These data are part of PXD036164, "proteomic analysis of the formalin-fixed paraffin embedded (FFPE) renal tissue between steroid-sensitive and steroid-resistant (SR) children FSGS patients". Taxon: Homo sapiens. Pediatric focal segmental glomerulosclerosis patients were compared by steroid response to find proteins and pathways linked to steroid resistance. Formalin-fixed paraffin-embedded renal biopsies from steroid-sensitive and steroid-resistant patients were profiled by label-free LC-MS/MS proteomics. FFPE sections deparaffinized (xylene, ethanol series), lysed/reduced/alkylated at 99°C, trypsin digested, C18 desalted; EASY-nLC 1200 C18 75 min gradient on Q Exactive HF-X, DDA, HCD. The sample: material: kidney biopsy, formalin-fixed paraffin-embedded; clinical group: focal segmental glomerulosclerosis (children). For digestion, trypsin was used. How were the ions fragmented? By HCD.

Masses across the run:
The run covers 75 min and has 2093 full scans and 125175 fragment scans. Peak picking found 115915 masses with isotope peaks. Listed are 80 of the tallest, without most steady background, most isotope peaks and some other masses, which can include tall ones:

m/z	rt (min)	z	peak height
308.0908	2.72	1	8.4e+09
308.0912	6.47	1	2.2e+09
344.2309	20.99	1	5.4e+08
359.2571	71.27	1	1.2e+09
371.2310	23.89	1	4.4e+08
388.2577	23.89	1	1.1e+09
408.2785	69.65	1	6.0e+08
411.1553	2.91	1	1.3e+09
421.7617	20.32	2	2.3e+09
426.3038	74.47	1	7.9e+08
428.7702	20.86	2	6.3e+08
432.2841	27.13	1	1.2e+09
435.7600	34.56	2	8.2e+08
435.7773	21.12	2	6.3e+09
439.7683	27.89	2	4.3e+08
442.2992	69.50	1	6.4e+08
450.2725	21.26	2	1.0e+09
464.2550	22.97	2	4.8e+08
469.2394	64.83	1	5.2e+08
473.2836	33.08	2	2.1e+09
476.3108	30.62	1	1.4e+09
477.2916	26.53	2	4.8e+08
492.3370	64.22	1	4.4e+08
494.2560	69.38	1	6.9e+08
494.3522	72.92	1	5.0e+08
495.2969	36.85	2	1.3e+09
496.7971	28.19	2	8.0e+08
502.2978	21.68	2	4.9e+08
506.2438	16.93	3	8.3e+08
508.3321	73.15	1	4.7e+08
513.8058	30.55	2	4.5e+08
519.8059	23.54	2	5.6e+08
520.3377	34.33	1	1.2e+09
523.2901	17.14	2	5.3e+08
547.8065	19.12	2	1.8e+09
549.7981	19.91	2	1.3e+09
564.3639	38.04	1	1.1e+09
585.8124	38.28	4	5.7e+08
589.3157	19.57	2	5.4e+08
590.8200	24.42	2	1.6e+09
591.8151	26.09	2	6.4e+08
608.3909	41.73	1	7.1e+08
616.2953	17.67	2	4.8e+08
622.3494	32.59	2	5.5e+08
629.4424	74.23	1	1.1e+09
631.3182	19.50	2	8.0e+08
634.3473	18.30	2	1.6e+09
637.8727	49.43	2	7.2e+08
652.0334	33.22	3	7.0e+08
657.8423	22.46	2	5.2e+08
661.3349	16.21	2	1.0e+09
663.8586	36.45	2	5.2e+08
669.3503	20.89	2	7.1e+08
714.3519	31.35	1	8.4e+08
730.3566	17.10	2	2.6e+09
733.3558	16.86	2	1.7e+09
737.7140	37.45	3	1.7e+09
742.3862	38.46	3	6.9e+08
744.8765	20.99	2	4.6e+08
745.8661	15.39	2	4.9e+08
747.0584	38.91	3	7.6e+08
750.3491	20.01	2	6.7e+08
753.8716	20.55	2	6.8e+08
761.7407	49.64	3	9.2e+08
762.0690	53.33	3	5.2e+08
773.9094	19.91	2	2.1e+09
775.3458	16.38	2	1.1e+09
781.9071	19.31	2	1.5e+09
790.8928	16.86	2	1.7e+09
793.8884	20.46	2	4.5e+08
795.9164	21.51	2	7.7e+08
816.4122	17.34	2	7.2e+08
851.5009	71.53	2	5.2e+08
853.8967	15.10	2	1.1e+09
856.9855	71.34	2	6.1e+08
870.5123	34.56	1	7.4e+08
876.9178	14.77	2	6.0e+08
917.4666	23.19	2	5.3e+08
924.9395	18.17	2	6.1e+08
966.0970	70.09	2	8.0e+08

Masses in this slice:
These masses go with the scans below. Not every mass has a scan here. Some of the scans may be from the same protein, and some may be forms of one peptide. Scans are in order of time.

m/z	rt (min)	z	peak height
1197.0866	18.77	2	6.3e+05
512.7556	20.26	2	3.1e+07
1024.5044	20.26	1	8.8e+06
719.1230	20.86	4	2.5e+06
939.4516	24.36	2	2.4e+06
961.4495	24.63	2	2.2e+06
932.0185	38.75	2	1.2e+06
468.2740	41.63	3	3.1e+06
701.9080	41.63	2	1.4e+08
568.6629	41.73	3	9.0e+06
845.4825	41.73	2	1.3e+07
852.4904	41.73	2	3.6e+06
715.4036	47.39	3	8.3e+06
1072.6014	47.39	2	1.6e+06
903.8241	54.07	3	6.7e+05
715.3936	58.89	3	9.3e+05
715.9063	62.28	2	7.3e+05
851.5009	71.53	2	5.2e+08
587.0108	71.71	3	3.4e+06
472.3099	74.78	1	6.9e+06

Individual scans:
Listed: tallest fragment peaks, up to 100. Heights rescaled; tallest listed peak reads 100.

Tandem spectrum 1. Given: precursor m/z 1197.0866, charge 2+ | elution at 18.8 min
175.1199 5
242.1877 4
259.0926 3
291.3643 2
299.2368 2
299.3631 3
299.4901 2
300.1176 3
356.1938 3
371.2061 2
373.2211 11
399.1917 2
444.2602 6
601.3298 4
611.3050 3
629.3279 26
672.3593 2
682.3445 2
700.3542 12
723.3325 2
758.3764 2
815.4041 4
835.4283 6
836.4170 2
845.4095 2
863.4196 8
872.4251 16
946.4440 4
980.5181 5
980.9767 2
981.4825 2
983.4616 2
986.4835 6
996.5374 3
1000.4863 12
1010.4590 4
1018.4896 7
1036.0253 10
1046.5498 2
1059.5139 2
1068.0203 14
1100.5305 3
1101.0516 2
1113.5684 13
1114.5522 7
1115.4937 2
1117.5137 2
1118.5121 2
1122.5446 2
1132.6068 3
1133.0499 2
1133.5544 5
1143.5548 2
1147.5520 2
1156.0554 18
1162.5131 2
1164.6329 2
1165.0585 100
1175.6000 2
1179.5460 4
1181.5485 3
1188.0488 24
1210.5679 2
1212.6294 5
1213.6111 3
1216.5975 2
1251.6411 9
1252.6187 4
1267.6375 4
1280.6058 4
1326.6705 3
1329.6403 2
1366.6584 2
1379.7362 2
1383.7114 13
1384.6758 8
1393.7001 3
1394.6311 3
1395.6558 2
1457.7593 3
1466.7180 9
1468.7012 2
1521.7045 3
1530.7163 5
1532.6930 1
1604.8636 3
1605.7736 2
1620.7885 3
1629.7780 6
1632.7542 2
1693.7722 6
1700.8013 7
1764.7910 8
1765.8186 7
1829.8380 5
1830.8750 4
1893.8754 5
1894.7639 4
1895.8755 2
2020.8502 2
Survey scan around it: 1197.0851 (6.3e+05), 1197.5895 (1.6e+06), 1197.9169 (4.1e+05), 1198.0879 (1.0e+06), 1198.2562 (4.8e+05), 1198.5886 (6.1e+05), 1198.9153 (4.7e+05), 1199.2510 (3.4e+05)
Ion assignments:
| m/z | ion |
|---|---|
| 175.1199 | y1+ |
| 373.2211 | y3+ |
| 444.2602 | y4+ |
| 629.3279 | y6+ |
| 758.3764 | y7+ |
| 815.4041 | y8+ |
| 872.4251 | y9+ |
| 1000.4863 | y10+ |
| 1113.5684 | y11+ |
| 1212.6294 | y12+ |
| 1326.6705 | y13+ |
| 1383.7114 | y14+ |
| 1530.7163 | y15+ |
| 1693.7722 | y16+ |
| 1893.8754 | y18+ |
| 1018.4896 | y19++ |
| 1068.0203 | y20++ |
| 259.0926 | b2+ |
| 700.3542 | b6+ |
| 863.4196 | b7+ |
| 1010.4590 | b8+ |
| 1280.6058 | b11+ |
| 1521.7045 | b13+ |
| 1764.7910 | b16+ |
| 1059.5139 | b20++ |
| 356.1938 | y3-NH3+ |
| 983.4616 | y10-NH3+ |
| 1366.6584 | y14-NH3+ |
| 611.3050 | b5-H2O+ |
| 682.3445 | b6-H2O+ |
| 845.4095 | b7-H2O+ |
| 1117.5137 | b10-CH4SO+ |
| 672.3593 | a6+ |
| 835.4283 | a7+ |
| 1188.0488 | p-H2O++ |
| 242.1877 | int. VK[Methyl] |
| 1118.5121 | b10-CH4SO+ 13C |
Peptide: EEVK[Methyl]EAYM[Oxidation]GNVLQGGEGQAPTR
Assignment confidence: 0.85
Source protein: Acetyl-CoA acetyltransferase, mitochondrial (ACAT1, P24752)

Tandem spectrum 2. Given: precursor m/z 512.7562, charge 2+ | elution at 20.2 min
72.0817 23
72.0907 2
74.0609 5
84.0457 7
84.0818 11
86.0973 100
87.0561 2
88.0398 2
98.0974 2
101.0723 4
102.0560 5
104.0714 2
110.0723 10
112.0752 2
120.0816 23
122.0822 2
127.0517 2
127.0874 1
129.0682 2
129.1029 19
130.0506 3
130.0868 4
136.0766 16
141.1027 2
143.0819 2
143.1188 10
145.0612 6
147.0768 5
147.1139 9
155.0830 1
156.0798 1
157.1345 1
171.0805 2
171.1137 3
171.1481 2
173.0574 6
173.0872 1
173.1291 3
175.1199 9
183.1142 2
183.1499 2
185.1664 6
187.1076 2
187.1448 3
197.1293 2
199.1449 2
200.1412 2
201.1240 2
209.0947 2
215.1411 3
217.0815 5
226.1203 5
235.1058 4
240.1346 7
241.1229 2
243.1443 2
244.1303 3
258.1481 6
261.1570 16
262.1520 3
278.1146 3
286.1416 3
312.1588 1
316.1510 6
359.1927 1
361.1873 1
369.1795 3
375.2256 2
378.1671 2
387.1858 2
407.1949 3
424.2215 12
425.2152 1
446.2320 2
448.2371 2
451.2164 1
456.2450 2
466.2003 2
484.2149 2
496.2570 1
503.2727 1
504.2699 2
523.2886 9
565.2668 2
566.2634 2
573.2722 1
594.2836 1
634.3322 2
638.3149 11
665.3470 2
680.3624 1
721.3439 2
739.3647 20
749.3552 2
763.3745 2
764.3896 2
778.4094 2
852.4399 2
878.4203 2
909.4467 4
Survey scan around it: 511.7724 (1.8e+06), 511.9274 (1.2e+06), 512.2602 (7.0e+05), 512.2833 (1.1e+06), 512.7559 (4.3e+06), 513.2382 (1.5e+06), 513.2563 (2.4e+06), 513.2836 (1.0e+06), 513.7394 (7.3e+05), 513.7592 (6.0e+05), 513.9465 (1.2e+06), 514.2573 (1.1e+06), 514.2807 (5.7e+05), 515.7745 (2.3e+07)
Ion assignments:
| m/z | ion |
|---|---|
| 147.1139 | y1+ |
| 261.1570 | y2+ |
| 424.2215 | y3+ |
| 523.2886 | y4+ |
| 262.1520 | y4++ |
| 638.3149 | y5+ |
| 739.3647 | y6+ |
| 852.4399 | y7+ |
| 173.0574 | b2+ |
| 286.1416 | b3+ |
| 387.1858 | b4+ |
| 129.1029 | y1-H2O+ |
| 130.0868 | y1-NH3+ |
| 243.1443 | y2-H2O+ |
| 244.1303 | y2-NH3+ |
| 407.1949 | y3-NH3+ |
| 721.3439 | y6-H2O+ |
| 446.2320 | y8-H2O++ |
| 369.1795 | b4-H2O+ |
| 88.0398 | a1+ |
| 145.0612 | a2+ |
| 258.1481 | a3+ |
| 359.1927 | a4+ |
| 143.1188 | int. GL-CO |
| 171.1137 | int. GL |
| 187.1448 | int. LT-CO |
| 197.1293 | int. LT-H2O |
| 215.1411 | int. LT |
| 217.0815 | int. TD |
| 278.1146 | int. YN |
| 316.1510 | int. TDV |
| 378.1671 | int. DVY |
| 72.0817 | imm. V |
| 74.0609 | imm. T |
| 84.0818 | imm. K-NH3 |
| 86.0973 | imm. L/I |
| 87.0561 | imm. N |
| 136.0766 | imm. Y |
Peptide: DGLTDVYNK
Assignment confidence: 0.99
Source protein: Acetyl-CoA acetyltransferase, mitochondrial (ACAT1, P24752)

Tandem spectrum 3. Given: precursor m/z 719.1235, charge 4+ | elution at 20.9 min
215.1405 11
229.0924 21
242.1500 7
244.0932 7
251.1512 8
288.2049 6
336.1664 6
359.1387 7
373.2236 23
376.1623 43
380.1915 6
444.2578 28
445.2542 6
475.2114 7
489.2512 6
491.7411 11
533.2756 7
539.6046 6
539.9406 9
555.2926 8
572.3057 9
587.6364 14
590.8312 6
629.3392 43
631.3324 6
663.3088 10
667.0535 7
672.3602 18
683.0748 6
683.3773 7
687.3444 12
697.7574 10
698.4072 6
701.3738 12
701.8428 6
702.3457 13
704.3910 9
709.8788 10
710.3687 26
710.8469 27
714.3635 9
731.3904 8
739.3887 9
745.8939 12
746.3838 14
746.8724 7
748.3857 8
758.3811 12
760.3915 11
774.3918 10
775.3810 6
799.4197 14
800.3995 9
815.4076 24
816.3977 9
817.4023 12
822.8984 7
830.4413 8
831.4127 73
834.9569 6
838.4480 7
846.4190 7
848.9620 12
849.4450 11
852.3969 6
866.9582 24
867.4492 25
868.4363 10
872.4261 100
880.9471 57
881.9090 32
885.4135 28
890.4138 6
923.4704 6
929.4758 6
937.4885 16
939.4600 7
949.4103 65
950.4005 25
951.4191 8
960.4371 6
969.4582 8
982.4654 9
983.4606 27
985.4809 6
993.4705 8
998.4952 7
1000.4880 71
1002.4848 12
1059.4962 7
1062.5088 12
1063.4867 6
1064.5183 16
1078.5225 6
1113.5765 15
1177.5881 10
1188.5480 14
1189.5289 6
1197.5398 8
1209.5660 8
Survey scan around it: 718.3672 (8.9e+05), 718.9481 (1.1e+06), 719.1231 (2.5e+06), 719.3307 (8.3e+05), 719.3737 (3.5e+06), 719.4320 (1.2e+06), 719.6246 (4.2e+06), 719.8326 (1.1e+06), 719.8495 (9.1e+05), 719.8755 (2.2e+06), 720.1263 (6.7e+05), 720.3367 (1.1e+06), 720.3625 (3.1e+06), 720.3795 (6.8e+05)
Ion assignments:
| m/z | ion |
|---|---|
| 373.2236 | y3+ |
| 444.2578 | y4+ |
| 572.3057 | y5+ |
| 629.3392 | y6+ |
| 758.3811 | y7+ |
| 815.4076 | y8+ |
| 872.4261 | y9+ |
| 1000.4880 | y10+ |
| 1113.5765 | y11+ |
| 242.1500 | b3+ |
| 739.3887 | b7+ |
| 590.8312 | b11++ |
| 672.3602 | b12++ |
| 745.8939 | b13++ |
| 774.3918 | b14++ |
| 831.4127 | b15++ |
| 880.9471 | b16++ |
| 587.6364 | b16+++ |
| 937.4885 | b17++ |
| 555.2926 | y5-NH3+ |
| 982.4654 | y10-H2O+ |
| 983.4606 | y10-NH3+ |
| 491.7411 | y10-H2O++ |
| 1188.5480 | y22-NH3++ |
| 822.8984 | b15-NH3++ |
| 244.0932 | int. GGE |
Peptide: AGIPK[Methyl]EEVK[Methyl]EAYM[Oxidation]GNVLQGGEGQAPTR
Assignment confidence: 0.35
Alternatives: AGIPKEE[Methyl]VK[Methyl]EAYM[Oxidation]GNVLQGGEGQAPTR 0.10; AGIPK[Methyl]EEVKE[Methyl]AYM[Oxidation]GNVLQGGEGQAPTR 0.10; AGIPKE[Methyl]EVK[Methyl]EAYM[Oxidation]GNVLQGGEGQAPTR 0.10
Source protein: Acetyl-CoA acetyltransferase, mitochondrial (ACAT1, P24752), if the peptide is right

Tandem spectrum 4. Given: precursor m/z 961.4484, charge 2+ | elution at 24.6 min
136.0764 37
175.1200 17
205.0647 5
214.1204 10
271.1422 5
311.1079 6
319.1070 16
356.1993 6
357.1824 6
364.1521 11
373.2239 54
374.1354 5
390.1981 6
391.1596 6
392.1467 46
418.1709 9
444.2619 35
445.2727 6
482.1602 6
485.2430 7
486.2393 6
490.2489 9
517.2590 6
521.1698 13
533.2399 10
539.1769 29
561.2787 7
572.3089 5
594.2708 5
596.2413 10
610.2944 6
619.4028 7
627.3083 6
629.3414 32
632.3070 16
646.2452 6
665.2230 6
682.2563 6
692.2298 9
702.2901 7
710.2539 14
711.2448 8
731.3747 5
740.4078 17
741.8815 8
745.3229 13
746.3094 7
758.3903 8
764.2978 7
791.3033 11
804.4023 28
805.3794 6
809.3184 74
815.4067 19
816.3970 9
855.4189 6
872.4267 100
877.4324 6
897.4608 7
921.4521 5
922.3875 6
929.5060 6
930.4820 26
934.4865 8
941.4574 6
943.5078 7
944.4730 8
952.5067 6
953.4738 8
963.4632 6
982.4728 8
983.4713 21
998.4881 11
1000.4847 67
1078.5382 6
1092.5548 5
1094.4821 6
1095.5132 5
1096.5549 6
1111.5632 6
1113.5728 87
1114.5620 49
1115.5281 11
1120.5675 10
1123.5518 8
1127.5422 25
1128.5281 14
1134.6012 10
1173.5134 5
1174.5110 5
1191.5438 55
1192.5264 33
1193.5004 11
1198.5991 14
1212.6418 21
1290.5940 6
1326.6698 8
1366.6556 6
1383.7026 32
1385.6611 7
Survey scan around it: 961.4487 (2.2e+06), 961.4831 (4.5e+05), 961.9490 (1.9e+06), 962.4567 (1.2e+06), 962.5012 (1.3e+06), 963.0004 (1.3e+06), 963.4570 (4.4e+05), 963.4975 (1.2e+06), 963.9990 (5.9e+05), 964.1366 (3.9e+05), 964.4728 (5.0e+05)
Relative to scan 1, this peptide measures about 471.28 Da lighter. The peaks in common include scan 1's y7+, y8+, y9+, y10+, y11+, y12+, y13+ and y14+. Moved by the same mass: that scan's b7+ to 392.1467 (b3+ here), b8+ to 539.1769 (b4+ here), b11+ to 809.3184 (b7+ here).
Ion assignments:
| m/z | ion |
|---|---|
| 175.1200 | y1+ |
| 373.2239 | y3+ |
| 444.2619 | y4+ |
| 629.3414 | y6+ |
| 758.3903 | y7+ |
| 815.4067 | y8+ |
| 872.4267 | y9+ |
| 1000.4847 | y10+ |
| 1113.5728 | y11+ |
| 1212.6418 | y12+ |
| 1326.6698 | y13+ |
| 1383.7026 | y14+ |
| 392.1467 | b3+ |
| 539.1769 | b4+ |
| 710.2539 | b6+ |
| 809.3184 | b7+ |
| 356.1993 | y3-NH3+ |
| 982.4728 | y10-H2O+ |
| 983.4713 | y10-NH3+ |
| 1096.5549 | y11-NH3+ |
| 374.1354 | b3-H2O+ |
| 521.1698 | b4-H2O+ |
| 692.2298 | b6-H2O+ |
| 745.3229 | b7-CH4SO+ |
| 791.3033 | b7-H2O+ |
| 364.1521 | a3+ |
| 682.2563 | a6+ |
| 205.0647 | int. M[Oxidation]G |
| 214.1204 | int. NV |
| 271.1422 | int. GNV |
| 311.1079 | int. YM[Oxidation] |
| 319.1070 | int. M[Oxidation]GN |
| 136.0764 | imm. Y |
Peptide: [Formyl]-EAYM[Oxidation]GNVLQGGEGQAPTR
Assignment confidence: 0.85
Source protein: Acetyl-CoA acetyltransferase, mitochondrial (ACAT1, P24752)

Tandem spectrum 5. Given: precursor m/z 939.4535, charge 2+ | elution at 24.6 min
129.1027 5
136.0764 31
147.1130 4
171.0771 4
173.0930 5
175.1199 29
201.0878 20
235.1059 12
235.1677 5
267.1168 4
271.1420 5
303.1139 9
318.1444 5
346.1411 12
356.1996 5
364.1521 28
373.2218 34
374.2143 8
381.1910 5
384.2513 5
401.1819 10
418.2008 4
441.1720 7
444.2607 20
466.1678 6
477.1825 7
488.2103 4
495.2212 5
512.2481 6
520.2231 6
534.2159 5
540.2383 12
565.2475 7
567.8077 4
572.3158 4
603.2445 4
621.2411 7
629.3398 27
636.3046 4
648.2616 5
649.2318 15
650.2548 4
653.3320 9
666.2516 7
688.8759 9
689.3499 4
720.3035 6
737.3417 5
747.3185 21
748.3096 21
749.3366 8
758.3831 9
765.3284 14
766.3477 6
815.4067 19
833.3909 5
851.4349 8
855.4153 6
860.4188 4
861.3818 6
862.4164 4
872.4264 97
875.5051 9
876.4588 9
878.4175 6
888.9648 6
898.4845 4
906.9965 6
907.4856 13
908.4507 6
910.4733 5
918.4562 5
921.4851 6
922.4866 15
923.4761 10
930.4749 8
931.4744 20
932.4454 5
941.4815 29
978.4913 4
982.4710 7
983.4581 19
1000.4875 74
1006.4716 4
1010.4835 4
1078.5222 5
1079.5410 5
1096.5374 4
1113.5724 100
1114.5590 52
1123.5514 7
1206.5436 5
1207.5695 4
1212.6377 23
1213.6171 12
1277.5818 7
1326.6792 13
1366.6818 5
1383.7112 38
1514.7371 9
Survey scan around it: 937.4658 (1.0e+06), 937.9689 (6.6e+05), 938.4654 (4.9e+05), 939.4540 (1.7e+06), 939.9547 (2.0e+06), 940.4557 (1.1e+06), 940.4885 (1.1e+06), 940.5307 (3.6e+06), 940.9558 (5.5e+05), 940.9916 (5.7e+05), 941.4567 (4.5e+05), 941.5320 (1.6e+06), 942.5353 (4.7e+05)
Against scan 4, the neutral mass is about 43.99 Da lighter. Recurring here: that scan's y7+, y8+, y9+, y10+, y11+, y12+, y13+ and y14+. Shifted by that mass: scan 4's b6+ to 666.2516, b7+ to 765.3284.
Ion assignments:
| m/z | ion |
|---|---|
| 175.1199 | y1+ |
| 373.2218 | y3+ |
| 444.2607 | y4+ |
| 572.3158 | y5+ |
| 629.3398 | y6+ |
| 758.3831 | y7+ |
| 815.4067 | y8+ |
| 872.4264 | y9+ |
| 1000.4875 | y10+ |
| 1113.5724 | y11+ |
| 1212.6377 | y12+ |
| 1326.6792 | y13+ |
| 1383.7112 | y14+ |
| 1514.7371 | y15+ |
| 201.0878 | b2+ |
| 364.1521 | b3+ |
| 666.2516 | b6+ |
| 765.3284 | b7+ |
| 878.4175 | b8+ |
| 1006.4716 | b9+ |
| 982.4710 | y10-H2O+ |
| 983.4581 | y10-NH3+ |
| 1096.5374 | y11-NH3+ |
| 1366.6818 | y14-NH3+ |
| 346.1411 | b3-H2O+ |
| 477.1825 | b4-H2O+ |
| 649.2318 | b6-NH3+ |
| 747.3185 | b7-H2O+ |
| 861.3818 | b8-NH3+ |
| 173.0930 | a2+ |
| 271.1420 | int. GNV |
| 303.1139 | int. MGN |
| 136.0764 | imm. Y |
Peptide: EAYMGNVLQGGEGQAPTR
Assignment confidence: 0.99
Source protein: Acetyl-CoA acetyltransferase, mitochondrial (ACAT1, P24752)

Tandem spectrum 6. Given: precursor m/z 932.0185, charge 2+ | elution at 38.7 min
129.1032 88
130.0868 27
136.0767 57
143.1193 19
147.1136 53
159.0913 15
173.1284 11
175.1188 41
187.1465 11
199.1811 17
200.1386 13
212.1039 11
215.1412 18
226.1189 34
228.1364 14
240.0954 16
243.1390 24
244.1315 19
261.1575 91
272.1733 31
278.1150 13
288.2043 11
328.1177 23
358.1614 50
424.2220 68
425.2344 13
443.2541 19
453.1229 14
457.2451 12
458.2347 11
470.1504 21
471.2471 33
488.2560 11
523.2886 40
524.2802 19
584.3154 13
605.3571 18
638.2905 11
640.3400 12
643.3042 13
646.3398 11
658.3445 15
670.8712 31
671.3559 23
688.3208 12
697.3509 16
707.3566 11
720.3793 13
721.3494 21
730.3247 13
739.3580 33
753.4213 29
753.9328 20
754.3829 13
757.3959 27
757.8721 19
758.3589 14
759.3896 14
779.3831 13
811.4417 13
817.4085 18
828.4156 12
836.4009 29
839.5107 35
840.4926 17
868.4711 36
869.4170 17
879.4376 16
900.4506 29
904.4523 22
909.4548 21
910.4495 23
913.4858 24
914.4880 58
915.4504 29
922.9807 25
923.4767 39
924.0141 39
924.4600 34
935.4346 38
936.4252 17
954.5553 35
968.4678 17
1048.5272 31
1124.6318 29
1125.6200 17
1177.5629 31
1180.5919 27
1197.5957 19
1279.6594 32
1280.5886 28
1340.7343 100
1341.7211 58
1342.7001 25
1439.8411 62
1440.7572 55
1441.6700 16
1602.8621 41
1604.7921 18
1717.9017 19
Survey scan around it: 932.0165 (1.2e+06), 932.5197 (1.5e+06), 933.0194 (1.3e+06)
Against scan 2, this peptide measures about 838.52 Da heavier. Shared peaks include scan 2's y1+, y2+, y3+, y4+ and y6+.
Ion assignments:
| m/z | ion |
|---|---|
| 147.1136 | y1+ |
| 261.1575 | y2+ |
| 424.2220 | y3+ |
| 523.2886 | y4+ |
| 739.3580 | y6+ |
| 909.4548 | y8+ |
| 640.3400 | y11++ |
| 753.4213 | y13++ |
| 358.1614 | b3+ |
| 471.2471 | b4+ |
| 839.5107 | b7+ |
| 954.5553 | b8+ |
| 1340.7343 | b12+ |
| 670.8712 | b12++ |
| 1602.8621 | b14+ |
| 129.1032 | y1-H2O+ |
| 130.0868 | y1-NH3+ |
| 244.1315 | y2-NH3+ |
| 721.3494 | y6-H2O+ |
| 215.1412 | a2+ |
| 443.2541 | a4+ |
| 136.0767 | imm. Y |
Peptide: LEDLIVK[Dimethyl]DGLTDVYNK
Assignment confidence: 0.85
Source protein: Acetyl-CoA acetyltransferase, mitochondrial (ACAT1, P24752)

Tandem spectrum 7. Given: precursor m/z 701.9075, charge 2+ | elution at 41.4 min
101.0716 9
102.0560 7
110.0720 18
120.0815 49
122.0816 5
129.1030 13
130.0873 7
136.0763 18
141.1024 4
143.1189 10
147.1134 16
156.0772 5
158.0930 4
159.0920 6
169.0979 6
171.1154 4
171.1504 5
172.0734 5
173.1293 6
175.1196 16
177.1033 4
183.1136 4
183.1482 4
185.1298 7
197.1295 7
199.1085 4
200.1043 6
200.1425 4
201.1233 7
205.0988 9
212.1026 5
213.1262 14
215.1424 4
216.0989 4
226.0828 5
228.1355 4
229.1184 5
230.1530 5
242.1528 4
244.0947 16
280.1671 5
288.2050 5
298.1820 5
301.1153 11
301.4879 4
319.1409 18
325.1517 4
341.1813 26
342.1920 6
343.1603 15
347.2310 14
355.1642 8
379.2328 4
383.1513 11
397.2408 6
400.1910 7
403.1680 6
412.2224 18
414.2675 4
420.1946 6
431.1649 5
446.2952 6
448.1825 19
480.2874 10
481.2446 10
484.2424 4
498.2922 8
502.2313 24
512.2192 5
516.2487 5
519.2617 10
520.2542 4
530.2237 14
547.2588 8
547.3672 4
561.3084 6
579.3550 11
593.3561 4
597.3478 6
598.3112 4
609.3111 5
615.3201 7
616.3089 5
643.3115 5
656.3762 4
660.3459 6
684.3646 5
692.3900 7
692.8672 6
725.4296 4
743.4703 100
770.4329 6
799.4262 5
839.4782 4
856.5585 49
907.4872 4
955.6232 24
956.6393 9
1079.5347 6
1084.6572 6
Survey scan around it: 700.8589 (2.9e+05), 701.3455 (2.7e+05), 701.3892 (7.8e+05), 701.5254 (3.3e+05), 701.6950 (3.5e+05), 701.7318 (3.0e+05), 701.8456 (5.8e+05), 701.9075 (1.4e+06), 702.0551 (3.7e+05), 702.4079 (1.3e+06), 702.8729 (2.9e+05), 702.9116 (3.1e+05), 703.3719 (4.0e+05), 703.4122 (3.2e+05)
Ion assignments:
| m/z | ion |
|---|---|
| 147.1134 | y1+ |
| 347.2310 | y3+ |
| 446.2952 | y4+ |
| 743.4703 | y7+ |
| 856.5585 | y8+ |
| 955.6232 | y9+ |
| 1084.6572 | y10+ |
| 205.0988 | b2+ |
| 319.1409 | b3+ |
| 448.1825 | b4+ |
| 547.2588 | b5+ |
| 660.3459 | b6+ |
| 129.1030 | y1-H2O+ |
| 130.0873 | y1-NH3+ |
| 431.1649 | b4-NH3+ |
| 530.2237 | b5-NH3+ |
| 643.3115 | b6-NH3+ |
| 177.1033 | a2+ |
| 519.2617 | a5+ |
| 301.1153 | int. GNE |
| 325.1517 | int. NEV-H2O |
| 343.1603 | int. NEV |
| 498.2922 | int. PVTVT |
| 102.0560 | imm. E |
| 120.0815 | imm. F |
Peptide: FGNEVIPVTVTVK
Assignment confidence: 0.99
Source protein: Acetyl-CoA acetyltransferase, mitochondrial (ACAT1, P24752)

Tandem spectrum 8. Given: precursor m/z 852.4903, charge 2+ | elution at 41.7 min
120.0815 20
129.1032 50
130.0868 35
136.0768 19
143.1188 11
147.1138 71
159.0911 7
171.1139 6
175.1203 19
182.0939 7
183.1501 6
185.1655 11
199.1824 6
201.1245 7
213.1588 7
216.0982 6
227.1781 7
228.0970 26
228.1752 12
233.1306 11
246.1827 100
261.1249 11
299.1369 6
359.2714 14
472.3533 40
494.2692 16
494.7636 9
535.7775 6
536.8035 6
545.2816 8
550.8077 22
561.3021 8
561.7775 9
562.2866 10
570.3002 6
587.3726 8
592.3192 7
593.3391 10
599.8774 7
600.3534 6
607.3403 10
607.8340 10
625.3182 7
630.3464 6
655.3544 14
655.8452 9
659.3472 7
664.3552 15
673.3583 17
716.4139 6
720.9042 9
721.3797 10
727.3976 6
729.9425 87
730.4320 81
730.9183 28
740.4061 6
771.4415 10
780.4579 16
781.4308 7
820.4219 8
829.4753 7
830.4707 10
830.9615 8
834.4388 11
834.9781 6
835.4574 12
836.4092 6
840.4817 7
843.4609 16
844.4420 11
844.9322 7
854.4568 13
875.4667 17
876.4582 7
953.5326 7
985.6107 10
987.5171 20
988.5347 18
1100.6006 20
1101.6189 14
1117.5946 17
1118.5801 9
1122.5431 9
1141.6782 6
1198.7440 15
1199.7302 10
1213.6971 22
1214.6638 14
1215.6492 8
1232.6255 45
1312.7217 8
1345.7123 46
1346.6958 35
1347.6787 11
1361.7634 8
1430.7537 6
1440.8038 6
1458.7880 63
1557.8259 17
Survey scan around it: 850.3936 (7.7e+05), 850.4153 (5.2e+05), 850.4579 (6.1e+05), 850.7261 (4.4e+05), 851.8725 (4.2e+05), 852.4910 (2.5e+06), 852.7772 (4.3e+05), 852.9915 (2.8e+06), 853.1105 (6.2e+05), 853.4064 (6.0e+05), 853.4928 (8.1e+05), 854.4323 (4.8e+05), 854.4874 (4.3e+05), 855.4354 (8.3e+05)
Ion assignments:
| m/z | ion |
|---|---|
| 147.1138 | y1+ |
| 246.1827 | y2+ |
| 359.2714 | y3+ |
| 472.3533 | y4+ |
| 587.3726 | y5+ |
| 716.4139 | y6+ |
| 1198.7440 | y11+ |
| 599.8774 | y11++ |
| 729.9425 | y13++ |
| 780.4579 | y14++ |
| 875.4667 | b9+ |
| 988.5347 | b10+ |
| 1117.5946 | b11+ |
| 1232.6255 | b12+ |
| 1345.7123 | b13+ |
| 673.3583 | b13++ |
| 1458.7880 | b14+ |
| 129.1032 | y1-H2O+ |
| 130.0868 | y1-NH3+ |
| 771.4415 | y14-H2O++ |
| 228.0970 | b3-H2O+ |
| 664.3552 | b13-H2O++ |
| 1440.8038 | b14-H2O+ |
| 720.9042 | b14-H2O++ |
| 721.3797 | b14-NH3++ |
| 185.1655 | int. IV-CO |
| 199.1824 | int. LI-CO |
| 213.1588 | int. IV |
| 227.1781 | int. LI |
| 233.1306 | int. PY-CO |
| 261.1249 | int. PY |
| 136.0768 | imm. Y |
Peptide: GSTPYGGVK[Dimethyl]LEDLIVK
Assignment confidence: 0.85
Source protein: Acetyl-CoA acetyltransferase, mitochondrial (ACAT1, P24752)

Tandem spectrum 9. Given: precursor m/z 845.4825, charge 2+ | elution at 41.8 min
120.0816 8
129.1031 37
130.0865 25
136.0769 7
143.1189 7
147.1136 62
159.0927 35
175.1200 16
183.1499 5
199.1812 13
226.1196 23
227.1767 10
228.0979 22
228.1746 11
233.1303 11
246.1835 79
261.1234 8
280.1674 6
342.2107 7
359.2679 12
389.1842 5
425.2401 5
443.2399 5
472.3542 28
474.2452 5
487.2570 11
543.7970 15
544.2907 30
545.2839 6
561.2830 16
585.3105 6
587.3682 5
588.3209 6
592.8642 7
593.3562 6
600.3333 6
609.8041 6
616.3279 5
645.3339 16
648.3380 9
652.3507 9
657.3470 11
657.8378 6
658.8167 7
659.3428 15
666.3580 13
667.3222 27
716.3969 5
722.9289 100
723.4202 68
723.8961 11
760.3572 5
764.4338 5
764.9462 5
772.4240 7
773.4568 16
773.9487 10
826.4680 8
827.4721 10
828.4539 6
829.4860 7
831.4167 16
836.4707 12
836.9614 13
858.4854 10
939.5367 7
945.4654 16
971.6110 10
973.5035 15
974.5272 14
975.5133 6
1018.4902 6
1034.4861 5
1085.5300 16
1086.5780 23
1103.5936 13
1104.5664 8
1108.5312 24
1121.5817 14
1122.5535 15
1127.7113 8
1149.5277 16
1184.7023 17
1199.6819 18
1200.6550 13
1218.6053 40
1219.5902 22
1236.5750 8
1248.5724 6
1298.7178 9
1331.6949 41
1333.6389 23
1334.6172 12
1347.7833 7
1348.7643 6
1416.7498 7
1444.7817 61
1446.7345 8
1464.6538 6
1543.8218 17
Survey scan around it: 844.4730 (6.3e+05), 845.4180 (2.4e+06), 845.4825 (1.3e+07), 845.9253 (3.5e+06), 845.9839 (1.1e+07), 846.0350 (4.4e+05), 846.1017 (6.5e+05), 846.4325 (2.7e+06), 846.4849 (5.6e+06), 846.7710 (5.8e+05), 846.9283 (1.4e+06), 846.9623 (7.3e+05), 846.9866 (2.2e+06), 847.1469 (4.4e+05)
Relative to scan 8, the neutral mass is about 14.02 Da lighter. The peaks in common include that scan's y1+, y2+, y3+, y4+ and y5+. Moved by the same mass, divided by the ion's charge: scan 8's b10+ to 974.5272, b11+ to 1103.5936, b12+ to 1218.6053, b13+ to 1331.6949, b13++ to 666.3580.
Ion assignments:
| m/z | ion |
|---|---|
| 147.1136 | y1+ |
| 246.1835 | y2+ |
| 359.2679 | y3+ |
| 472.3542 | y4+ |
| 587.3682 | y5+ |
| 971.6110 | y8+ |
| 1127.7113 | y10+ |
| 1184.7023 | y11+ |
| 592.8642 | y11++ |
| 1347.7833 | y12+ |
| 722.9289 | y13++ |
| 773.4568 | y14++ |
| 974.5272 | b10+ |
| 1103.5936 | b11+ |
| 1218.6053 | b12+ |
| 609.8041 | b12++ |
| 1331.6949 | b13+ |
| 666.3580 | b13++ |
| 1444.7817 | b14+ |
| 1543.8218 | b15+ |
| 772.4240 | b15++ |
| 129.1031 | y1-H2O+ |
| 130.0865 | y1-NH3+ |
| 764.4338 | y14-H2O++ |
| 764.9462 | y14-NH3++ |
| 228.0979 | b3-H2O+ |
| 657.3470 | b13-H2O++ |
| 657.8378 | b13-NH3++ |
| 836.4707 | p-H2O++ |
| 836.9614 | p-NH3++ |
| 199.1812 | int. LI-CO |
| 227.1767 | int. LI |
| 233.1303 | int. PY-CO |
| 261.1234 | int. PY |
| 136.0769 | imm. Y |
Peptide: GSTPYGGVK[Methyl]LEDLIVK
Assignment confidence: 0.75
Alternatives: GSTPYGGVKLED[Methyl]LIVK 0.05; GSTPYGGVKLE[Methyl]DLIVK 0.05
Source protein: Acetyl-CoA acetyltransferase, mitochondrial (ACAT1, P24752)

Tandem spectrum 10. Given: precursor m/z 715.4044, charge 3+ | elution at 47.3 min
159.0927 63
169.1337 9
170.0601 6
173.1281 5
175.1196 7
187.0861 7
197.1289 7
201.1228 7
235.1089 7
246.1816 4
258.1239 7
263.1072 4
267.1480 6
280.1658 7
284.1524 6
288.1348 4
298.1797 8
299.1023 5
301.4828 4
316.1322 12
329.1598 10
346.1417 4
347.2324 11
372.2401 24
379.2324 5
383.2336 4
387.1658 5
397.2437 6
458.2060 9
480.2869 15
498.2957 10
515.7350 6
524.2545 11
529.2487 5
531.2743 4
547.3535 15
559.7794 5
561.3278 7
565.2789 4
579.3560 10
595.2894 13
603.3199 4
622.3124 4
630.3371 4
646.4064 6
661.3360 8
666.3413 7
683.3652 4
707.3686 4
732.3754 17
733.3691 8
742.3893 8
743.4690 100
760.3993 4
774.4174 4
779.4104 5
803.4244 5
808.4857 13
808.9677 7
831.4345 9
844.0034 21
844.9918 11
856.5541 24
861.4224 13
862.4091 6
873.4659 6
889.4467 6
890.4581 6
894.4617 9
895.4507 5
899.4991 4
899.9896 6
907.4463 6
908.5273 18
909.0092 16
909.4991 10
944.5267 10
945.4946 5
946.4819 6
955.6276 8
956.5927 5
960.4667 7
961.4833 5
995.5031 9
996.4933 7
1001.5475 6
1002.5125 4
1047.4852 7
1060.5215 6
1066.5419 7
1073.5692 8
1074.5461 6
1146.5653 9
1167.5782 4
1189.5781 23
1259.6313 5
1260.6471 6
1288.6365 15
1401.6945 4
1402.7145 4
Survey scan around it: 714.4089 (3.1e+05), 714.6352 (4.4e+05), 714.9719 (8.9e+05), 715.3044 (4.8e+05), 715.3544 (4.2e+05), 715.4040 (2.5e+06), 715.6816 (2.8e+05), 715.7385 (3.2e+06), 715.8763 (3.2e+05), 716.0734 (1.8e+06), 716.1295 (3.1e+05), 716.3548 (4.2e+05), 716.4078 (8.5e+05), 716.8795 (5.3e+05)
Against scan 7, this peptide measures about 741.39 Da heavier. Shared peaks include scan 7's y3+, y7+, y8+ and y9+. Shifted by that mass: scan 7's b2+ to 946.4819 (b9+ here), b3+ to 1060.5215 (b10+ here), b4+ to 1189.5781 (b11+ here), b5+ to 1288.6365 (b12+ here).
Ion assignments:
| m/z | ion |
|---|---|
| 246.1816 | y2+ |
| 347.2324 | y3+ |
| 547.3535 | y5+ |
| 646.4064 | y6+ |
| 743.4690 | y7+ |
| 372.2401 | y7++ |
| 856.5541 | y8+ |
| 955.6276 | y9+ |
| 808.4857 | y15++ |
| 844.0034 | y16++ |
| 908.5273 | y17++ |
| 1001.5475 | y18++ |
| 329.1598 | b3+ |
| 458.2060 | b4+ |
| 529.2487 | b5+ |
| 742.3893 | b7+ |
| 889.4467 | b8+ |
| 946.4819 | b9+ |
| 1060.5215 | b10+ |
| 1189.5781 | b11+ |
| 595.2894 | b11++ |
| 1288.6365 | b12+ |
| 1401.6945 | b13+ |
| 899.4991 | y17-H2O++ |
| 899.9896 | y17-NH3++ |
| 890.4581 | b17-H2O++ |
| 1260.6471 | a12+ |
| 169.1337 | int. PV-CO |
| 173.1281 | int. VT-CO |
| 197.1289 | int. PV |
| 201.1228 | int. VT |
| 258.1239 | int. AW |
| 280.1658 | int. PVT-H2O |
| 288.1348 | int. WE-CO |
| 298.1797 | int. PVT |
| 316.1322 | int. WE |
| 387.1658 | int. AWE |
| 397.2437 | int. PVTV |
| 498.2957 | int. PVTVT |
| 159.0927 | imm. W |
Peptide: AAWEAGK[Dimethyl]FGNEVIPVTVTVK
Assignment confidence: 0.85
Source protein: Acetyl-CoA acetyltransferase, mitochondrial (ACAT1, P24752)

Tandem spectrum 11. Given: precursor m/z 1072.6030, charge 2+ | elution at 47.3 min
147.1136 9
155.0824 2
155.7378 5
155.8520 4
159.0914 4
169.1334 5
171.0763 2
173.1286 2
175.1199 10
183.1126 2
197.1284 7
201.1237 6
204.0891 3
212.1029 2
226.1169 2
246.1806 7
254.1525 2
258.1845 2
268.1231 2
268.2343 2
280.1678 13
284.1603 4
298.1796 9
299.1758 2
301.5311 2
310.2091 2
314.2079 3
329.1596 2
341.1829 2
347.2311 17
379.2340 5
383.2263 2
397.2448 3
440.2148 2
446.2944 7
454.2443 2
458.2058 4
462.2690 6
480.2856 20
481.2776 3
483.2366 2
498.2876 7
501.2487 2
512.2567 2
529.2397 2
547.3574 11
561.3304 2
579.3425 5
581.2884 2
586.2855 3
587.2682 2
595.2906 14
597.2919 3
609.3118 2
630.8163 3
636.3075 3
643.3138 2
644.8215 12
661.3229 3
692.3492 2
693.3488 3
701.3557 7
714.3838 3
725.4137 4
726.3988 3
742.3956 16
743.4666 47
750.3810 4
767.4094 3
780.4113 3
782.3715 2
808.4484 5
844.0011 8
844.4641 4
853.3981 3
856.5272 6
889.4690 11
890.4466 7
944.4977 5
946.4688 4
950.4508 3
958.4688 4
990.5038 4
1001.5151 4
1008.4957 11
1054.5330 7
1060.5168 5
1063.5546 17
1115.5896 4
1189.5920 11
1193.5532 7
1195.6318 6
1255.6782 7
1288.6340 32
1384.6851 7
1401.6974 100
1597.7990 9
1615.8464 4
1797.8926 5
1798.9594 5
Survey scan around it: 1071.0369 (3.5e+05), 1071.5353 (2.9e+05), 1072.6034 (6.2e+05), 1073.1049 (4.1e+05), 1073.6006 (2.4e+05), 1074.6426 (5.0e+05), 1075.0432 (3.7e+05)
Same neutral mass as scan 10, at another charge and at about the same time. Recurring here: that scan's b10+, b11++, b12+, b13+, y2+, y3+, y7+ and y16++.
Ion assignments:
| m/z | ion |
|---|---|
| 147.1136 | y1+ |
| 246.1806 | y2+ |
| 347.2311 | y3+ |
| 446.2944 | y4+ |
| 743.4666 | y7+ |
| 844.0011 | y16++ |
| 329.1596 | b3+ |
| 458.2058 | b4+ |
| 529.2397 | b5+ |
| 742.3956 | b7+ |
| 889.4690 | b8+ |
| 946.4688 | b9+ |
| 1060.5168 | b10+ |
| 595.2906 | b11++ |
| 1288.6340 | b12+ |
| 644.8215 | b12++ |
| 1401.6974 | b13+ |
| 701.3557 | b13++ |
| 1798.9594 | y17-NH3+ |
| 586.2855 | b11-H2O++ |
| 636.3075 | b12-NH3++ |
| 1384.6851 | b13-NH3+ |
| 692.3492 | b13-H2O++ |
| 501.2487 | a5+ |
| 169.1334 | int. PV-CO |
| 173.1286 | int. VT-CO |
| 183.1126 | int. VT-H2O |
| 197.1284 | int. PV |
| 201.1237 | int. VT |
| 397.2448 | int. PVTV |
| 159.0914 | imm. W |
Peptide: AAWEAGK[Dimethyl]FGNEVIPVTVTVK
Assignment confidence: 0.85
Source protein: Acetyl-CoA acetyltransferase, mitochondrial (ACAT1, P24752)

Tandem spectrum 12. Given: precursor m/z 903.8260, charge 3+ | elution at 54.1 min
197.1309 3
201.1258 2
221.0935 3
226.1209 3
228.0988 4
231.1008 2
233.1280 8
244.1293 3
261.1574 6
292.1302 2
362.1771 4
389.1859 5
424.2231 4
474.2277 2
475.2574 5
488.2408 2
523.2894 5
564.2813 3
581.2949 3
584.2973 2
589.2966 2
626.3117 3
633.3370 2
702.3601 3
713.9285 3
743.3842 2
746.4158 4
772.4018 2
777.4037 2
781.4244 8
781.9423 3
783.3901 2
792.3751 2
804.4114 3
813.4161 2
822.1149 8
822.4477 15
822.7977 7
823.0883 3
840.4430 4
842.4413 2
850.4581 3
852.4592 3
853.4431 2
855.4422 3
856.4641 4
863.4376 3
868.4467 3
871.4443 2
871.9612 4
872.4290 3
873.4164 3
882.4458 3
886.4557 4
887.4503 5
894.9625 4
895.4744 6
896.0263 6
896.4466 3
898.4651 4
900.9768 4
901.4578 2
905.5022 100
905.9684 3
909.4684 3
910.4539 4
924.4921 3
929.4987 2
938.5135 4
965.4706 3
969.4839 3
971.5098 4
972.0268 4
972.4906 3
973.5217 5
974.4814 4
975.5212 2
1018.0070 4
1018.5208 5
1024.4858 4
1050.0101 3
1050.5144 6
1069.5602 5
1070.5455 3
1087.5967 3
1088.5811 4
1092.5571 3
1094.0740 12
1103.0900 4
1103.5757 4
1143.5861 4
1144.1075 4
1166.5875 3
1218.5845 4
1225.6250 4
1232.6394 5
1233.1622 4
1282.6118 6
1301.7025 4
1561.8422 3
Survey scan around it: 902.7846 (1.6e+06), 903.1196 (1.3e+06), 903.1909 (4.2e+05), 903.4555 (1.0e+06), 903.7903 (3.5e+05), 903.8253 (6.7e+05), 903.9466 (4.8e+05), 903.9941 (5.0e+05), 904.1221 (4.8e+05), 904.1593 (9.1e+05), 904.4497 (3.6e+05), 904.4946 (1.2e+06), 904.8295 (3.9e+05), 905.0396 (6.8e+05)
Ion assignments:
| m/z | ion |
|---|---|
| 261.1574 | y2+ |
| 424.2231 | y3+ |
| 523.2894 | y4+ |
| 852.4592 | y7+ |
| 909.4684 | y8+ |
| 1024.4858 | y9+ |
| 1166.5875 | y10+ |
| 633.3370 | y11++ |
| 746.4158 | y13++ |
| 868.4467 | y15++ |
| 1232.6394 | y22++ |
| 822.1149 | y22+++ |
| 1103.5757 | b11+ |
| 1218.5845 | b12+ |
| 900.9768 | b17++ |
| 929.4987 | b18++ |
| 1094.0740 | b21++ |
| 1143.5861 | b22++ |
| 244.1293 | y2-NH3+ |
| 228.0988 | b3-H2O+ |
| 822.4477 | y22+++ 13C |
Peptide: GSTPYGGVK[Methyl]LEDLIVK[Methyl]DGLTDVYNK
Assignment confidence: 0.30
Source protein: Acetyl-CoA acetyltransferase, mitochondrial (ACAT1, P24752), if the peptide is right

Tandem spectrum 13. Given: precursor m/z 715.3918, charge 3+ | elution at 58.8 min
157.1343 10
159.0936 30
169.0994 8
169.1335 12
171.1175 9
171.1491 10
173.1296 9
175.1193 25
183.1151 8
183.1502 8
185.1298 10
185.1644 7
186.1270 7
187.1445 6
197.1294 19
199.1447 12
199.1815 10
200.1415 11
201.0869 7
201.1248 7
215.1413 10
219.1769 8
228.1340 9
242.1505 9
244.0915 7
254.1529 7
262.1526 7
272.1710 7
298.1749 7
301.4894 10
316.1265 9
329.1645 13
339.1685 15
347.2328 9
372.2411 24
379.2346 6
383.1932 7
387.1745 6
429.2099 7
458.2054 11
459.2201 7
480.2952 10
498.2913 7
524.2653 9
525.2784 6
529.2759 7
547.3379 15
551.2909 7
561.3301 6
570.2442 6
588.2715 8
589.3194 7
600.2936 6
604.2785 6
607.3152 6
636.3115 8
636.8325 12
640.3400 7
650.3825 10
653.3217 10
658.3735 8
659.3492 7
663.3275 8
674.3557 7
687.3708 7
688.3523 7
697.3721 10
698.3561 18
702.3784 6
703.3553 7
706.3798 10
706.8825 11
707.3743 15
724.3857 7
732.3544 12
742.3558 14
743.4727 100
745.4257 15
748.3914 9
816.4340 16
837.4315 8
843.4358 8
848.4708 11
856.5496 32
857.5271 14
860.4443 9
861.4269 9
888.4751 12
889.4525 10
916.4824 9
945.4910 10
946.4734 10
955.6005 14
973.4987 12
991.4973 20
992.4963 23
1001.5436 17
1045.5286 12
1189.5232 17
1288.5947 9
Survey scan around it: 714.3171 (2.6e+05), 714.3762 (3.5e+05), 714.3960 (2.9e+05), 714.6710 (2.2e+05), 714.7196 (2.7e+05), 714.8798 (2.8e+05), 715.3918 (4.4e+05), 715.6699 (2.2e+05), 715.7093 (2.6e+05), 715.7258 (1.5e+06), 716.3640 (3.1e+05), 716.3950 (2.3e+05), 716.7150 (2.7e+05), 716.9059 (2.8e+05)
Ion assignments:
| m/z | ion |
|---|---|
| 347.2328 | y3+ |
| 547.3379 | y5+ |
| 743.4727 | y7+ |
| 372.2411 | y7++ |
| 856.5496 | y8+ |
| 955.6005 | y9+ |
| 1001.5436 | y18++ |
| 329.1645 | b3+ |
| 458.2054 | b4+ |
| 742.3558 | b7+ |
| 1189.5232 | b11+ |
| 1288.5947 | b12+ |
| 215.1413 | y4-NH3++ |
| 298.1749 | int. PVT |
| 498.2913 | int. PVTVT |
| 159.0936 | imm. W |
Peptide: AAWEAGK[Formyl]FGNEVIPVTVTVK
Assignment confidence: 0.35
Source protein: Acetyl-CoA acetyltransferase, mitochondrial (ACAT1, P24752), if the peptide is right

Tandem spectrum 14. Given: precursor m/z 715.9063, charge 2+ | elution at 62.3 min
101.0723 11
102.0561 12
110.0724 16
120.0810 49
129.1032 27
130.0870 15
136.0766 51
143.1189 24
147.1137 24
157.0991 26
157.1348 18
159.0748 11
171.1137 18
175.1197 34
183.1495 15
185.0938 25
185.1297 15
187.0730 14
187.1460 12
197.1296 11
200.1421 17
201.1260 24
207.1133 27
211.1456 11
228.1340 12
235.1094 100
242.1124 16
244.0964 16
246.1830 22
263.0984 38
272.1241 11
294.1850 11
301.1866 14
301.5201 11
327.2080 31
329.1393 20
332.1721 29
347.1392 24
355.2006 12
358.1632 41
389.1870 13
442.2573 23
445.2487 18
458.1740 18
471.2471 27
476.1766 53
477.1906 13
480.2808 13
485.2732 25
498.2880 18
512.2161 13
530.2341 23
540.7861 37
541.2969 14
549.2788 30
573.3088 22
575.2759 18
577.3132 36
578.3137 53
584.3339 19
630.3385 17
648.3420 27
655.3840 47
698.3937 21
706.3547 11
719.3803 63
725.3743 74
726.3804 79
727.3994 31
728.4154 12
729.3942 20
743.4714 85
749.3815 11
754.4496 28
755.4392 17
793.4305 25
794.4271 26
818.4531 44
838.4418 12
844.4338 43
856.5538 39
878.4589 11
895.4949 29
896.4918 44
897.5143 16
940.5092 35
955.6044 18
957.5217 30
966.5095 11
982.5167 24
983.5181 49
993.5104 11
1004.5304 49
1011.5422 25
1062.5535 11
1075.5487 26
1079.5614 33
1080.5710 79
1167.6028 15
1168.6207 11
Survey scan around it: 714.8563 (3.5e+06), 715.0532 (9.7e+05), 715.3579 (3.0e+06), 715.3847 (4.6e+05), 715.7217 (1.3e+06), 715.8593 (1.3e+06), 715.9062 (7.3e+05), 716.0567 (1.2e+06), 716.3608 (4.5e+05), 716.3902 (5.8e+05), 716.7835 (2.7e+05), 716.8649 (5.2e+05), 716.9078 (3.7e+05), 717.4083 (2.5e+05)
Ion assignments:
| m/z | ion |
|---|---|
| 147.1137 | y1+ |
| 246.1830 | y2+ |
| 743.4714 | y7+ |
| 856.5538 | y8+ |
| 347.1392 | b3+ |
| 476.1766 | b4+ |
| 129.1032 | y1-H2O+ |
| 130.0870 | y1-NH3+ |
| 458.1740 | b4-H2O+ |
| 1167.6028 | b11-H2O+ |
| 102.0561 | imm. E |
| 120.0810 | imm. F |
Peptide: [Formyl]-FGNEVIPVTVTVK
Assignment confidence: 0.35
Source protein: Acetyl-CoA acetyltransferase, mitochondrial (ACAT1, P24752), if the peptide is right

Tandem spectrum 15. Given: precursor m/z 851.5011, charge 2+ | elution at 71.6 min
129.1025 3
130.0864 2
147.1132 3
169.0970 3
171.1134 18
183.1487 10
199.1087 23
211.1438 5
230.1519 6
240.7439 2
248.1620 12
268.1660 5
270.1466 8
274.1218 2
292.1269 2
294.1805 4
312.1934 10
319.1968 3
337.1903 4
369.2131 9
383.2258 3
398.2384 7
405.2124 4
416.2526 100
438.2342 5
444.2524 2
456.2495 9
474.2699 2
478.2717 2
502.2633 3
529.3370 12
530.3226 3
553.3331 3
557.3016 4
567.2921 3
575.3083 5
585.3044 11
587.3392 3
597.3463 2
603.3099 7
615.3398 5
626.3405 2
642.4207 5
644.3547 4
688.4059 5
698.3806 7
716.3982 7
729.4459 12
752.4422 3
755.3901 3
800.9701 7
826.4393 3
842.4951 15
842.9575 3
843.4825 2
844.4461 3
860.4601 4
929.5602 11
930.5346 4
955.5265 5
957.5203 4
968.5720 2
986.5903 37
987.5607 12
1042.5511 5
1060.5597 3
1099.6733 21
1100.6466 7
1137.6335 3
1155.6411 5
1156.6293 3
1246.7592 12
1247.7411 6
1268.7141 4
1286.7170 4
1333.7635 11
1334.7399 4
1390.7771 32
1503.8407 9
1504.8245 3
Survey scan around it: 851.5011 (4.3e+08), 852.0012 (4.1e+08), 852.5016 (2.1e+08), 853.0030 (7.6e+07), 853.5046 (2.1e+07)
Ion assignments:
| m/z | ion |
|---|---|
| 147.1132 | y1+ |
| 248.1620 | y2+ |
| 319.1968 | y3+ |
| 416.2526 | y4+ |
| 529.3370 | y5+ |
| 642.4207 | y6+ |
| 729.4459 | y7+ |
| 929.5602 | y9+ |
| 986.5903 | y10+ |
| 1099.6733 | y11+ |
| 1246.7592 | y12+ |
| 1333.7635 | y13+ |
| 1390.7771 | y14+ |
| 752.4422 | y15++ |
| 800.9701 | y16++ |
| 199.1087 | b2+ |
| 312.1934 | b3+ |
| 369.2131 | b4+ |
| 456.2495 | b5+ |
| 603.3099 | b6+ |
| 716.3982 | b7+ |
| 860.4601 | b9+ |
| 1060.5597 | b11+ |
| 1286.7170 | b13+ |
| 129.1025 | y1-H2O+ |
| 130.0864 | y1-NH3+ |
| 230.1519 | y2-H2O+ |
| 398.2384 | y4-H2O+ |
| 968.5720 | y10-H2O+ |
| 294.1805 | b3-H2O+ |
| 438.2342 | b5-H2O+ |
| 585.3044 | b6-H2O+ |
| 698.3806 | b7-H2O+ |
| 955.5265 | b10-H2O+ |
| 1042.5511 | b11-H2O+ |
| 1155.6411 | b12-H2O+ |
| 1268.7141 | b13-H2O+ |
| 171.1134 | a2+ |
| 688.4059 | a7+ |
| 842.4951 | p-H2O++ |
| 169.0970 | int. PA |
| 183.1487 | int. PI-CO |
| 211.1438 | int. PI |
| 268.1660 | int. PIG |
| 270.1466 | int. PAT |
| 292.1269 | int. GSF |
| 405.2124 | int. IGSF |
| 502.2633 | int. PIGSF |
Peptide: TPIGSFLGSLSLLPATK
Assignment confidence: 0.99
Source protein: Acetyl-CoA acetyltransferase, mitochondrial (ACAT1, P24752)

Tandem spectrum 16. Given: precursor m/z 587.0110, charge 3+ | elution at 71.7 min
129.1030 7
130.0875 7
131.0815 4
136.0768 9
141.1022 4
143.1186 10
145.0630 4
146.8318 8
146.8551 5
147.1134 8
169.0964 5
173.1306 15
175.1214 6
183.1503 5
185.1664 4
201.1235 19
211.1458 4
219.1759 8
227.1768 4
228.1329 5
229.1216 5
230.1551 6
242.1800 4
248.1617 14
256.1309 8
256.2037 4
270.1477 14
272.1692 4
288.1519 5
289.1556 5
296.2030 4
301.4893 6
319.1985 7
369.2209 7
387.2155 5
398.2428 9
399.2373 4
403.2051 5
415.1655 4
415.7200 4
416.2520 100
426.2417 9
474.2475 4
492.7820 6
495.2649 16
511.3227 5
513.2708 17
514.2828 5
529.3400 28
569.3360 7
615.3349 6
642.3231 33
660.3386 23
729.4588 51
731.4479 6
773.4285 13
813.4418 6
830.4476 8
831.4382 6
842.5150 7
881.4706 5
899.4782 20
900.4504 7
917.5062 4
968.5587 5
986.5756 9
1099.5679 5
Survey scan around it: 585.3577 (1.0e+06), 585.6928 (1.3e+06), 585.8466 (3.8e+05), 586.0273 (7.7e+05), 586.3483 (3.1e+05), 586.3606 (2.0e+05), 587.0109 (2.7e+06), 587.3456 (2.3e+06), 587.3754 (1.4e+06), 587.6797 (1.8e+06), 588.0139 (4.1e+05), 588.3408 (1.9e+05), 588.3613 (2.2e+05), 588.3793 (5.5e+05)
Compared with scan 15, this peptide measures about 57.02 Da heavier. Recurring here: scan 15's y1+, y2+, y3+, y4+, y5+ and y7+. Shifted by that mass: that scan's b2+ to 256.1309, b3+ to 369.2209, b4+ to 426.2417, b5+ to 513.2708, b6+ to 660.3386.
Ion assignments:
| m/z | ion |
|---|---|
| 147.1134 | y1+ |
| 248.1617 | y2+ |
| 319.1985 | y3+ |
| 416.2520 | y4+ |
| 529.3400 | y5+ |
| 729.4588 | y7+ |
| 256.1309 | b2+ |
| 369.2209 | b3+ |
| 426.2417 | b4+ |
| 513.2708 | b5+ |
| 660.3386 | b6+ |
| 773.4285 | b7+ |
| 830.4476 | b8+ |
| 129.1030 | y1-H2O+ |
| 130.0875 | y1-NH3+ |
| 230.1551 | y2-H2O+ |
| 398.2428 | y4-H2O+ |
| 511.3227 | y5-H2O+ |
| 495.2649 | b5-H2O+ |
| 642.3231 | b6-H2O+ |
| 899.4782 | b9-H2O+ |
| 1099.5679 | b11-H2O+ |
| 131.0815 | a1+ |
| 228.1329 | a2+ |
| 141.1022 | int. PA-CO |
| 145.0630 | int. GS |
| 169.0964 | int. PA |
| 173.1306 | int. SL-CO |
| 183.1503 | int. PI-CO |
| 201.1235 | int. SL |
| 211.1458 | int. PI |
| 227.1768 | int. LL |
| 270.1477 | int. PAT |
Peptide: [Carbamidomethyl]-TPIGSFLGSLSLLPATK
Assignment confidence: 0.70
Source protein: Acetyl-CoA acetyltransferase, mitochondrial (ACAT1, P24752), if the peptide is right

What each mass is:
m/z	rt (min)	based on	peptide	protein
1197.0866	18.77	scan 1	EEVK[Methyl]EAYM[Oxidation]GNVLQGGEGQAPTR	ACAT1
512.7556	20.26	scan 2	DGLTDVYNK	ACAT1
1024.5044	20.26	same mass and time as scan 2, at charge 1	DGLTDVYNK	ACAT1
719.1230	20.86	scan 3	AGIPK[Methyl]EEVK[Methyl]EAYM[Oxidation]GNVLQGGEGQAPTR (only a guess)	ACAT1, if the peptide is right
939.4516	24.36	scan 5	EAYMGNVLQGGEGQAPTR	ACAT1
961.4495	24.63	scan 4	[Formyl]-EAYM[Oxidation]GNVLQGGEGQAPTR	ACAT1
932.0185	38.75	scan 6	LEDLIVK[Dimethyl]DGLTDVYNK	ACAT1
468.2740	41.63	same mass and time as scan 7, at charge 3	FGNEVIPVTVTVK	ACAT1
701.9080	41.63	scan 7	FGNEVIPVTVTVK	ACAT1
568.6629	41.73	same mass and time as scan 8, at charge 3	GSTPYGGVK[Dimethyl]LEDLIVK	ACAT1
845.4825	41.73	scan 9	GSTPYGGVK[Methyl]LEDLIVK (site uncertain)	ACAT1
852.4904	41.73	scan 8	GSTPYGGVK[Dimethyl]LEDLIVK	ACAT1
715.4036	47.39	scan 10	AAWEAGK[Dimethyl]FGNEVIPVTVTVK	ACAT1
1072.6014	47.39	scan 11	AAWEAGK[Dimethyl]FGNEVIPVTVTVK	ACAT1
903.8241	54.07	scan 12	GSTPYGGVK[Methyl]LEDLIVK[Methyl]DGLTDVYNK (only a guess)	ACAT1, if the peptide is right
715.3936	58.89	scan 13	AAWEAGK[Formyl]FGNEVIPVTVTVK (only a guess)	ACAT1, if the peptide is right
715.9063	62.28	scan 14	[Formyl]-FGNEVIPVTVTVK (only a guess)	ACAT1, if the peptide is right
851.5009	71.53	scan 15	TPIGSFLGSLSLLPATK	ACAT1
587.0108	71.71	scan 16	[Carbamidomethyl]-TPIGSFLGSLSLLPATK (uncertain)	ACAT1, if the peptide is right
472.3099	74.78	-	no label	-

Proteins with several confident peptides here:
- Scans 1, 2, 4, 5, 6, 7, 8, 9, 10, 11 and 15: 8 peptides of Acetyl-CoA acetyltransferase, mitochondrial (ACAT1, P24752). These scans cover residues 50-66, 84-105, 166-190 and 224-243 of its 427 residues. Scans 3, 12, 13, 14 and 16 may belong here too.